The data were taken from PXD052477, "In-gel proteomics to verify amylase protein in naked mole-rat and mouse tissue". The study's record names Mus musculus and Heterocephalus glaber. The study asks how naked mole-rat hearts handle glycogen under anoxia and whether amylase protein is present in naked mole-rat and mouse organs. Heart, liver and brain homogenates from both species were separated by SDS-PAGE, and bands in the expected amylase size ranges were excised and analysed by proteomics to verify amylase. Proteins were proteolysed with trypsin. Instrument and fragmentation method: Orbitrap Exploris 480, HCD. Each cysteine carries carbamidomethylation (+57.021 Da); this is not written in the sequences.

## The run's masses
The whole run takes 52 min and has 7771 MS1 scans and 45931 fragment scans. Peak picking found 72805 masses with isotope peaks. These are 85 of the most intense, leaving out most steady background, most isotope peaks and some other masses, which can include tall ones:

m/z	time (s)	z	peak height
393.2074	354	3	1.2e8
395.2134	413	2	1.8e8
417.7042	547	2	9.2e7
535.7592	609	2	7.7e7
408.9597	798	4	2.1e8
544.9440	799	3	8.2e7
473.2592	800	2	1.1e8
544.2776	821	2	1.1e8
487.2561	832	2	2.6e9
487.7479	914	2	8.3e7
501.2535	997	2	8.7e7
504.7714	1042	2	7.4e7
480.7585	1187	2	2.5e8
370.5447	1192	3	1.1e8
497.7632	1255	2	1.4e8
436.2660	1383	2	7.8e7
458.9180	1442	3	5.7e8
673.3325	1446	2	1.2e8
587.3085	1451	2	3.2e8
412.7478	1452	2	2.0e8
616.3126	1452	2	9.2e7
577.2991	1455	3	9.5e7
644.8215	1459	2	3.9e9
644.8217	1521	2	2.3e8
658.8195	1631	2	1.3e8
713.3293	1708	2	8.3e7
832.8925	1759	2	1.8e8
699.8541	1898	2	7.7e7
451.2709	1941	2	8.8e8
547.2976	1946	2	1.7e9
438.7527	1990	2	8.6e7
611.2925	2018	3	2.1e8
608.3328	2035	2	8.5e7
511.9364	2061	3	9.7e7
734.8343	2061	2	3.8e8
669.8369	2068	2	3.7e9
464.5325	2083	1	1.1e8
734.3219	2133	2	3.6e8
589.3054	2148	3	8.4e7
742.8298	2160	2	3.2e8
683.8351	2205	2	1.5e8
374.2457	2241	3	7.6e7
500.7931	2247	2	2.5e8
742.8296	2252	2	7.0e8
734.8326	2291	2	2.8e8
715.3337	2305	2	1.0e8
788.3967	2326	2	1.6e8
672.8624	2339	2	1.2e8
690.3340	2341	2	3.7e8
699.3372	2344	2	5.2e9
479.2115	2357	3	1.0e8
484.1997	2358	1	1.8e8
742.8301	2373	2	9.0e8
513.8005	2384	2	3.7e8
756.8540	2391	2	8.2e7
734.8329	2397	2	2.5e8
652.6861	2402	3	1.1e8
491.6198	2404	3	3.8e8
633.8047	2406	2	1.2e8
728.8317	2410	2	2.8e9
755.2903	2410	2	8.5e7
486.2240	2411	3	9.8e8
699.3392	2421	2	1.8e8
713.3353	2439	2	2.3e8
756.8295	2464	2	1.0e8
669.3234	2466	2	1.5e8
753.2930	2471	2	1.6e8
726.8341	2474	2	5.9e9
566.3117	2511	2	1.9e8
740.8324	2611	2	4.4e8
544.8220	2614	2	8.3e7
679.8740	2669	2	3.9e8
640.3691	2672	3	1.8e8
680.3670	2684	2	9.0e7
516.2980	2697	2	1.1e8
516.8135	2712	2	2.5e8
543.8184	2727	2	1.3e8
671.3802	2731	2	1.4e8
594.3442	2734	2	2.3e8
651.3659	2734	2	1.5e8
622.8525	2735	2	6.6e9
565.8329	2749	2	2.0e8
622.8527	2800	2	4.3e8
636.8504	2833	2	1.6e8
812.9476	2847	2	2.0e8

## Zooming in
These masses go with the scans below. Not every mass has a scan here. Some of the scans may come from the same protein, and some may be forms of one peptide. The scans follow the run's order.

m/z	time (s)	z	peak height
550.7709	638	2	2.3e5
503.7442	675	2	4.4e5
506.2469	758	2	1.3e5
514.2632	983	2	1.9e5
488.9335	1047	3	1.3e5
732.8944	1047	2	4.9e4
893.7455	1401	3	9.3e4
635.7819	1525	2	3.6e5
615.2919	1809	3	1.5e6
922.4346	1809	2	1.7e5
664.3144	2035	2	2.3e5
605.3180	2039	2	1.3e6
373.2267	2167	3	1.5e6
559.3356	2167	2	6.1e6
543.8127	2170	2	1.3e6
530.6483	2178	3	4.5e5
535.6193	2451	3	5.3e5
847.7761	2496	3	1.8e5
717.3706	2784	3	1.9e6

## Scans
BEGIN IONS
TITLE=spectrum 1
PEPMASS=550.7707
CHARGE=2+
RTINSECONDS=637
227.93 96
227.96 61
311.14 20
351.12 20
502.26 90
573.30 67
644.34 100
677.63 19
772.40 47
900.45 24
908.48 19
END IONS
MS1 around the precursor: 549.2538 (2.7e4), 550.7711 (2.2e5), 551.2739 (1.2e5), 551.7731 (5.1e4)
Peak annotations: 311.14 -> b4-H2O | 502.26 -> y4 | 573.30 -> y5 | 644.34 -> y6 | 772.40 -> y7 | 900.45 -> y9
Best hit: EAGAQAAPETR
P(correct): 0.99
Source protein: KN motif and ankyrin repeat domain-containing protein 3 isoform X1 (Kank3, A0AAX6RW91, Heterocephalus glaber)

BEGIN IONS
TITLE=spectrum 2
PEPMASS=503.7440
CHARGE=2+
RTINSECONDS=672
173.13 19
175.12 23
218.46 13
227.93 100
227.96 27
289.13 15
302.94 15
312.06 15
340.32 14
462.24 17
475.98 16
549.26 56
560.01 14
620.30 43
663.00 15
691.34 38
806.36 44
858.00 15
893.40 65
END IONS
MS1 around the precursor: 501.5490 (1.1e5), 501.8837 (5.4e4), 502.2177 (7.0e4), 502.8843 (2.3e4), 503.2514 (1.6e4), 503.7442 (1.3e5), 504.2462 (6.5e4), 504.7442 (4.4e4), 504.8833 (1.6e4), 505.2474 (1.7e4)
Peak annotations: 173.13 -> a2 | 175.12 -> y1 | 462.24 -> y4 | 549.26 -> y5 | 620.30 -> y6 | 691.34 -> y7 | 806.36 -> y8 | 893.40 -> y9
Best hit: LSDAASESAR
P(correct): 0.99
Source protein: Eukaryotic translation initiation factor 4 gamma 1 isoform X17 (Eif4g1, A0AAX6QVQ7, Heterocephalus glaber)

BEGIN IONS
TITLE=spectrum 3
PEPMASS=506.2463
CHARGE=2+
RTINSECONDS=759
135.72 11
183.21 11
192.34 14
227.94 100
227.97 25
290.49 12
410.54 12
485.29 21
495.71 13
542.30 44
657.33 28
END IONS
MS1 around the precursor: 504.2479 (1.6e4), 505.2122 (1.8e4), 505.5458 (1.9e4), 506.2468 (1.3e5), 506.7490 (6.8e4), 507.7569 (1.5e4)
Peak annotations: 485.29 -> y5 | 542.30 -> y6 | 657.33 -> y7
Best hit: AEGPDGPAAAR
P(correct): 0.85
Source protein: KN motif and ankyrin repeat domain-containing protein 3 isoform X1 (Kank3, A0AAX6RW91, Heterocephalus glaber)

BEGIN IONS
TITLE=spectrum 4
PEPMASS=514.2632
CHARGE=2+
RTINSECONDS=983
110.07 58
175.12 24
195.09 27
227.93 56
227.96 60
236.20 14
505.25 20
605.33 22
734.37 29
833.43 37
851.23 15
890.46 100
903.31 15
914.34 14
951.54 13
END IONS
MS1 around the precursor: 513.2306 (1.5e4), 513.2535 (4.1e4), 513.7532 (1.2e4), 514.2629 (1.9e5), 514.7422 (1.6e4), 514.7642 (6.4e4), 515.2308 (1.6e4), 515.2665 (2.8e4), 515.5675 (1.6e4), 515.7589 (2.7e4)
Peak annotations: 110.07 -> immonium H | 175.12 -> y1 | 195.09 -> b2 | 505.25 -> precursor-H2O++ | 605.33 -> y5 | 734.37 -> y6 | 833.43 -> y7 | 890.46 -> y8
Best hit: HGVESTLER
P(correct): 0.99
Source protein: Eukaryotic translation initiation factor 4 gamma 1 isoform X17 (Eif4g1, A0AAX6QVQ7, Heterocephalus glaber)

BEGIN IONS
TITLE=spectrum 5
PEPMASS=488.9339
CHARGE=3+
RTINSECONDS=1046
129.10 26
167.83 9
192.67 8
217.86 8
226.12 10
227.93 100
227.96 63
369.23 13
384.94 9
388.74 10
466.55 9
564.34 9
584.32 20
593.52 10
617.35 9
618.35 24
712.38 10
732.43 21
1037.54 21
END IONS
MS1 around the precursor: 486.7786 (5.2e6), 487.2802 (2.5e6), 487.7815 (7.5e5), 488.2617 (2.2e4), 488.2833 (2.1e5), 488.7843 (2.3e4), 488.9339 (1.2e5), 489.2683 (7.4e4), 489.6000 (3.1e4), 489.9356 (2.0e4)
Peak annotations: 369.23 -> y3 | 584.32 -> y5 | 712.38 -> y6 | 1037.54 -> y9
Best hit: VEAKPEVQSQPPR
P(correct): 0.90
Source protein: Ras GTPase-activating protein-binding protein 2 (G3bp2, G5B1B5, Heterocephalus glaber)

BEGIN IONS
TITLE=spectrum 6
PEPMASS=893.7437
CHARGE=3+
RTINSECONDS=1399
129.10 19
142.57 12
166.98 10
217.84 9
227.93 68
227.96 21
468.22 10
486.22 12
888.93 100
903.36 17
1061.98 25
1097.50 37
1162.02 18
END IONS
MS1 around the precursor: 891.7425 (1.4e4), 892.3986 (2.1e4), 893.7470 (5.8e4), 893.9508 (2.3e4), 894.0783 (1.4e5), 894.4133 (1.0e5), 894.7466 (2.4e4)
Peak annotations: 486.22 -> b4 | 888.93 -> y17++ | 903.36 -> b9 | 1061.98 -> y21++ | 1097.50 -> y22++ | 1162.02 -> y23++
Best hit: (ac)-ADKEAGSSDPGARETAPTSEYSSPAR
P(correct): 0.60
Source protein: Heat shock 70 kDa protein 12A (Hspa12a, A0AAX6NX50, Heterocephalus glaber), if the peptide is right

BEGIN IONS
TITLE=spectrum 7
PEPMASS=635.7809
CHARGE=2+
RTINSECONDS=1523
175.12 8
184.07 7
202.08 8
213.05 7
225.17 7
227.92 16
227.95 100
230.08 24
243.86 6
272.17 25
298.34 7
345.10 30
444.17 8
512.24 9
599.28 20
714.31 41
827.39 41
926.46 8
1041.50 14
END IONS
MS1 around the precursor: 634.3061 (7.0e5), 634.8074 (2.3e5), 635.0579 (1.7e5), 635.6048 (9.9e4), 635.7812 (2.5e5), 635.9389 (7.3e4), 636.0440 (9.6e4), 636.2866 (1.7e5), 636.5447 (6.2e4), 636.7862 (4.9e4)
Peak annotations: 175.12 -> y1 | 202.08 -> a2 | 213.05 -> b2-NH3 | 230.08 -> b2 | 345.10 -> b3 | 444.17 -> b4 | 512.24 -> y4 | 599.28 -> y5 | 714.31 -> y6 | 827.39 -> y7 | 926.46 -> y8 | 1041.50 -> y9
Best hit: NDDVIN(deam)SSSYR
P(correct): 0.99
Source protein: medium-chain acyl-CoA ligase (Acsm5, A0AAX6R010, Heterocephalus glaber)

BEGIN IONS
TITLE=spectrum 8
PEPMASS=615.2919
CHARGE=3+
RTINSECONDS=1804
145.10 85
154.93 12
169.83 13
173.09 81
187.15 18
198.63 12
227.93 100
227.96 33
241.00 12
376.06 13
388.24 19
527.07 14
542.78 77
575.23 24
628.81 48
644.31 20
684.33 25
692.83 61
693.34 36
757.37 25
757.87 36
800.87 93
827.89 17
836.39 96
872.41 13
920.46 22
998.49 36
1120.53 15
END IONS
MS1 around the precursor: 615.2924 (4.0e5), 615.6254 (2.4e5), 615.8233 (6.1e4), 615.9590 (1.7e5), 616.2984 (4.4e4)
Peak annotations: 145.10 -> a2 | 173.09 -> b2 | 388.24 -> y3 | 542.78 -> y9++ | 628.81 -> y11++ | 644.31 -> y6-NH3 | 684.33 -> y12-NH3++ | 692.83 -> y12++ | 757.37 -> y13++ | 757.87 -> y13++ M+1 | 800.87 -> y14++ | 836.39 -> y15++ | 920.46 -> y8-NH3
Best hit: TAASEQGDFYITGDRGR
P(correct): 0.90
Source protein: medium-chain acyl-CoA ligase (Acsm5, A0AAX6R010, Heterocephalus glaber)

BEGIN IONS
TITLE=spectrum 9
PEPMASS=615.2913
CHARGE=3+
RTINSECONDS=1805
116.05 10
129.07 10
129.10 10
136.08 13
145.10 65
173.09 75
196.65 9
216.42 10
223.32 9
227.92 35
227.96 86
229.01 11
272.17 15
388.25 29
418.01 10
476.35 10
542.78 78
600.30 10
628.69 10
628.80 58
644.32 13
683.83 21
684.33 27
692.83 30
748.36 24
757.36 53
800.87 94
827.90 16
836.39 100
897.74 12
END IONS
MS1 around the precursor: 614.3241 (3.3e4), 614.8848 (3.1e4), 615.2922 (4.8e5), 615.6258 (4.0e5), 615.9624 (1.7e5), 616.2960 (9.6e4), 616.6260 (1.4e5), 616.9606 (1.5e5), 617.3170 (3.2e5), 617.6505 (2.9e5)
The same precursor as scan 8 and at about the same time. Recurring here: scan 8's b2, y3, y9++, y11++, y12++, y13++, y14++ and y15++.
Peak annotations: 136.08 -> immonium Y | 145.10 -> a2 | 173.09 -> b2 | 388.25 -> y3 | 542.78 -> y9++ | 600.30 -> y10++ | 628.80 -> y11++ | 644.32 -> y6-NH3 | 683.83 -> y12-H2O++ | 684.33 -> y12-H2O++ M+1 | 692.83 -> y12++ | 748.36 -> y13-H2O++ | 757.36 -> y13++ | 800.87 -> y14++ | 836.39 -> y15++
Best hit: TAASEQGDFYITGDRGR
P(correct): 0.99
Source protein: medium-chain acyl-CoA ligase (Acsm5, A0AAX6R010, Heterocephalus glaber)

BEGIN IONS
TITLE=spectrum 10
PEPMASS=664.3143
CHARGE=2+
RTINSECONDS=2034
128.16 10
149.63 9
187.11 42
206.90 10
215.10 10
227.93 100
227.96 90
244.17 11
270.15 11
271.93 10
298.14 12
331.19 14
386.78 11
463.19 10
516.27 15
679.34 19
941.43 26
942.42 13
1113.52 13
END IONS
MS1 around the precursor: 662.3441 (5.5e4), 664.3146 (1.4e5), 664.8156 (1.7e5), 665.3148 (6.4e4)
Peak annotations: 187.11 -> a2 | 215.10 -> b2 | 244.17 -> y2 | 298.14 -> b3-H2O | 331.19 -> y3 | 516.27 -> y5 | 679.34 -> y6 | 941.43 -> y8 | 1113.52 -> y10
Best hit: DVTADFYGQSPK
P(correct): 0.99
Source protein: Dipeptidyl peptidase 2 (GW7_13133, G5BEJ5, Heterocephalus glaber)

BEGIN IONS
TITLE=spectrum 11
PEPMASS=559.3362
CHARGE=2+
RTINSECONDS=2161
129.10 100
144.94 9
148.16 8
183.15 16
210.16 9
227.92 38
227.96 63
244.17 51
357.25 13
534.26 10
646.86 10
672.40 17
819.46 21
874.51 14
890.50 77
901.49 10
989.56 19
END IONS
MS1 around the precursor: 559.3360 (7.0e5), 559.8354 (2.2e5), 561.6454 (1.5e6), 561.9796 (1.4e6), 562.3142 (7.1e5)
Peak annotations: 129.10 -> y1-H2O | 210.16 -> b2-H2O | 244.17 -> y2 | 357.25 -> y3 | 672.40 -> y6 | 819.46 -> y7 | 874.51 -> b8 | 890.50 -> y8 | 989.56 -> y9
Best hit: KVAFVSELPK
P(correct): 0.99
Source protein: medium-chain acyl-CoA ligase (Acsm5, A0AAX6R010, Heterocephalus glaber)

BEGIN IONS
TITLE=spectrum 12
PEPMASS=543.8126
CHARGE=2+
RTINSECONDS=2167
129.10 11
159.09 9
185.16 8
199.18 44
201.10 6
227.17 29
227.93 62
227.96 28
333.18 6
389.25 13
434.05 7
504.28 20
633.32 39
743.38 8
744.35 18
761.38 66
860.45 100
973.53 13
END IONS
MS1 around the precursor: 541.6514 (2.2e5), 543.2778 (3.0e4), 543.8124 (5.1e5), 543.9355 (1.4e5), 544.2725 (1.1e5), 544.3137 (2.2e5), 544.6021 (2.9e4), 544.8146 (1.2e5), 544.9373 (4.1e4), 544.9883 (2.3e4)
Peak annotations: 199.18 -> a2 | 227.17 -> b2 | 389.25 -> y3 | 504.28 -> y4 | 633.32 -> y5 | 743.38 -> y6-H2O | 744.35 -> y6-NH3 | 761.38 -> y6 | 860.45 -> y7 | 973.53 -> y8
Best hit: LLVQEDLTR
P(correct): 0.99
Source protein: medium-chain acyl-CoA ligase (Acsm5, A0AAX6R010, Heterocephalus glaber)

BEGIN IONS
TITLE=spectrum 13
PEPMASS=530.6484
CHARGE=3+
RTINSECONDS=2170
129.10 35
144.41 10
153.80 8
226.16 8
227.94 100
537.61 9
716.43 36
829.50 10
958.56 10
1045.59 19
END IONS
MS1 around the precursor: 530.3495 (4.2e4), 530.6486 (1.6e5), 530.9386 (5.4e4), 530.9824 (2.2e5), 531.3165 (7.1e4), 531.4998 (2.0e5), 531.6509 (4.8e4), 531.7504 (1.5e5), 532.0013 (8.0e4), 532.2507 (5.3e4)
Peak annotations: 129.10 -> y1-H2O | 716.43 -> y7 | 829.50 -> y8 | 958.56 -> y9 | 1045.59 -> y10
Best hit: KVAFVSELPKTVSGK
P(correct): 0.90
Source protein: medium-chain acyl-CoA ligase (Acsm5, A0AAX6R010, Heterocephalus glaber)

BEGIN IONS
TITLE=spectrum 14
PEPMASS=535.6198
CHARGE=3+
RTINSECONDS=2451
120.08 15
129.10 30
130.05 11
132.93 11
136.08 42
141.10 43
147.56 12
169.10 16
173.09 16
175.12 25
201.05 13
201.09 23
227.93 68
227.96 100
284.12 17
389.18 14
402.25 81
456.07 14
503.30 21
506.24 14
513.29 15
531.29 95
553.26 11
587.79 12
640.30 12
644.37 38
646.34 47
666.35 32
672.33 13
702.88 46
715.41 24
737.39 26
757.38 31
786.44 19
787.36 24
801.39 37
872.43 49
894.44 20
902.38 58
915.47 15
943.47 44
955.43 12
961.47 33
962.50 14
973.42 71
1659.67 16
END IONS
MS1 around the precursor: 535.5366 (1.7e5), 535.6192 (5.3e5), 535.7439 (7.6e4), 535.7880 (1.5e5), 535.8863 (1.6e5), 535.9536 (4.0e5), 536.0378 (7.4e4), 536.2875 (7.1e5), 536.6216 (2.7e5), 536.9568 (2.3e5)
Peak annotations: 136.08 -> immonium Y | 173.09 -> a2 | 175.12 -> y1 | 201.09 -> b2 | 402.25 -> y4 | 506.24 -> GRYE internal | 531.29 -> y5 | 644.37 -> y6 | 646.34 -> y12++ | 702.88 -> y13++ | 715.41 -> y7 | 786.44 -> y8 | 801.39 -> b7-H2O | 872.43 -> b8-H2O | 943.47 -> b9-H2O | 961.47 -> b9
Best hit: EALGRYEAALEGAVR
P(correct): 0.99
Source protein: Smoothelin-like protein 2 (Smtnl2, Q8CI12, Mus musculus)

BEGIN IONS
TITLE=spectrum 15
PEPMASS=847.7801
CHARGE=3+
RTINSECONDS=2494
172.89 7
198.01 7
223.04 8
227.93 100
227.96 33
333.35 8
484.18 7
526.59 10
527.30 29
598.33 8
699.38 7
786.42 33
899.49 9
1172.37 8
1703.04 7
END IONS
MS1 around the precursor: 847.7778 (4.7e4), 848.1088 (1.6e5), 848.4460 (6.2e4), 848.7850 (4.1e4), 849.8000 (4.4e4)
Peak annotations: 527.30 -> y5 | 598.33 -> y6 | 699.38 -> y7 | 786.42 -> b7 | 899.49 -> y9
Best hit: RPLGNFTPPPTYAETLSTAPPASR
P(correct): 0.60
Source protein: Synaptopodin isoform X1 (Synpo, A0AAX6R2Z1, Heterocephalus glaber), if the peptide is right

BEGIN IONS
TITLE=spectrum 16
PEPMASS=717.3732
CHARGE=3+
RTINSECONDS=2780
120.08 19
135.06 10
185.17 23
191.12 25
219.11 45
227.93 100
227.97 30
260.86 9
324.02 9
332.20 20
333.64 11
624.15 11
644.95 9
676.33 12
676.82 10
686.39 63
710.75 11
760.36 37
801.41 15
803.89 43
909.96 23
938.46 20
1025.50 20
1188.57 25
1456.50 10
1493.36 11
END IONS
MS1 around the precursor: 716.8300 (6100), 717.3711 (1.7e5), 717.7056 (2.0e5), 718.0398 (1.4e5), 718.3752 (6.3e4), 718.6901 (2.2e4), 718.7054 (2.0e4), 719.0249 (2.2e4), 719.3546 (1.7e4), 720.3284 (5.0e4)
Peak annotations: 120.08 -> immonium F | 191.12 -> a2 | 219.11 -> b2 | 332.20 -> b3 | 676.33 -> y11++ | 686.39 -> y6 | 760.36 -> y13++ | 801.41 -> y7 | 803.89 -> y14++ | 909.96 -> y16++ | 938.46 -> y8 | 1025.50 -> y9 | 1188.57 -> y10
Best hit: AFIVLSPAYYSHDPEALTR
P(correct): 0.99
Source protein: medium-chain acyl-CoA ligase (Acsm5, A0AAX6R010, Heterocephalus glaber)

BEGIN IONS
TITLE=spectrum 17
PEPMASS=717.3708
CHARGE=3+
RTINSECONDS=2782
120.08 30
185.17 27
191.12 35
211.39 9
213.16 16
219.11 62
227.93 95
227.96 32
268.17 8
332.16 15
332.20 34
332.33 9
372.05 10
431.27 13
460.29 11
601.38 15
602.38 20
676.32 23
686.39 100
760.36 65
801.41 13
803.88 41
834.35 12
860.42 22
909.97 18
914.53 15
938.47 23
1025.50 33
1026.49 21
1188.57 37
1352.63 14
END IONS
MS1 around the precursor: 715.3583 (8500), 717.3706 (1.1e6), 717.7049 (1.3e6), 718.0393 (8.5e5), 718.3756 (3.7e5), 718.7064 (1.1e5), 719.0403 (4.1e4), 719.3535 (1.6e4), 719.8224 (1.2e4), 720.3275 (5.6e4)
Same precursor as scan 16 and at about the same time. Shared peaks include scan 16's y7, y8, y9, y10, y11++, y13++, y14++ and y16++.
Peak annotations: 120.08 -> immonium F | 185.17 -> IV-CO internal | 191.12 -> a2 | 213.16 -> IV internal | 219.11 -> b2 | 332.20 -> b3 | 431.27 -> b4 | 460.29 -> y4 | 676.32 -> y11++ | 686.39 -> y6 | 760.36 -> y13++ | 801.41 -> y7 | 803.88 -> y14++ | 860.42 -> y15++ | 909.97 -> y16++ | 938.47 -> y8 | 1025.50 -> y9 | 1188.57 -> y10
Best hit: AFIVLSPAYYSHDPEALTR
P(correct): 0.99
Source protein: medium-chain acyl-CoA ligase (Acsm5, A0AAX6R010, Heterocephalus glaber)

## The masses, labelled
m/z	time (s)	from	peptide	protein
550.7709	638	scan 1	EAGAQAAPETR	Kank3
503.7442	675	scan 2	LSDAASESAR	Eif4g1
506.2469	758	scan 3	AEGPDGPAAAR	Kank3
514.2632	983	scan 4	HGVESTLER	Eif4g1
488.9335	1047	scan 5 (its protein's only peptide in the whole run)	VEAKPEVQSQPPR	G3bp2 (rests on one peptide)
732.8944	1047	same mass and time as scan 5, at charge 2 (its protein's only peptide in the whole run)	VEAKPEVQSQPPR	G3bp2 (rests on one peptide)
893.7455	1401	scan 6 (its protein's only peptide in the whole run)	(ac)-ADKEAGSSDPGARETAPTSEYSSPAR (uncertain)	Hspa12a, if the peptide is right (rests on one peptide)
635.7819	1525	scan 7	NDDVIN(deam)SSSYR	Acsm5
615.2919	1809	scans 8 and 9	TAASEQGDFYITGDRGR	Acsm5
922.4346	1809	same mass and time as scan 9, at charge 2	TAASEQGDFYITGDRGR	Acsm5
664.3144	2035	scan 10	DVTADFYGQSPK	Dipeptidyl peptidase 2 (G5BEJ5)
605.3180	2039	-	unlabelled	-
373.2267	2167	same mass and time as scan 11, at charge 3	KVAFVSELPK	Acsm5
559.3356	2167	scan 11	KVAFVSELPK	Acsm5
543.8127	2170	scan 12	LLVQEDLTR	Acsm5
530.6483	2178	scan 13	KVAFVSELPKTVSGK	Acsm5
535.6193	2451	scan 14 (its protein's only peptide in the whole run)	EALGRYEAALEGAVR	Smtnl2 (rests on one peptide)
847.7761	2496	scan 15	RPLGNFTPPPTYAETLSTAPPASR (uncertain)	Synpo, if the peptide is right
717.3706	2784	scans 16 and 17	AFIVLSPAYYSHDPEALTR	Acsm5

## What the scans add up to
- Scans 1 and 3: 2 peptides of KN motif and ankyrin repeat domain-containing protein 3 isoform X1 (Kank3, A0AAX6RW91, Heterocephalus glaber). These scans cover residues 296-306 and 344-354 of its 852 residues.
- Scans 2 and 4: 2 peptides of Eukaryotic translation initiation factor 4 gamma 1 isoform X17 (Eif4g1, A0AAX6QVQ7, Heterocephalus glaber). These scans cover residues 1117-1126 and 1293-1301 of its 1610 residues.
- Scans 7, 8, 9, 11, 12, 13, 16 and 17: 6 peptides of medium-chain acyl-CoA ligase (Acsm5, A0AAX6R010, Heterocephalus glaber). These scans cover residues 326-334, 442-458, 471-481, 516-534 and 552-566 of its 579 residues.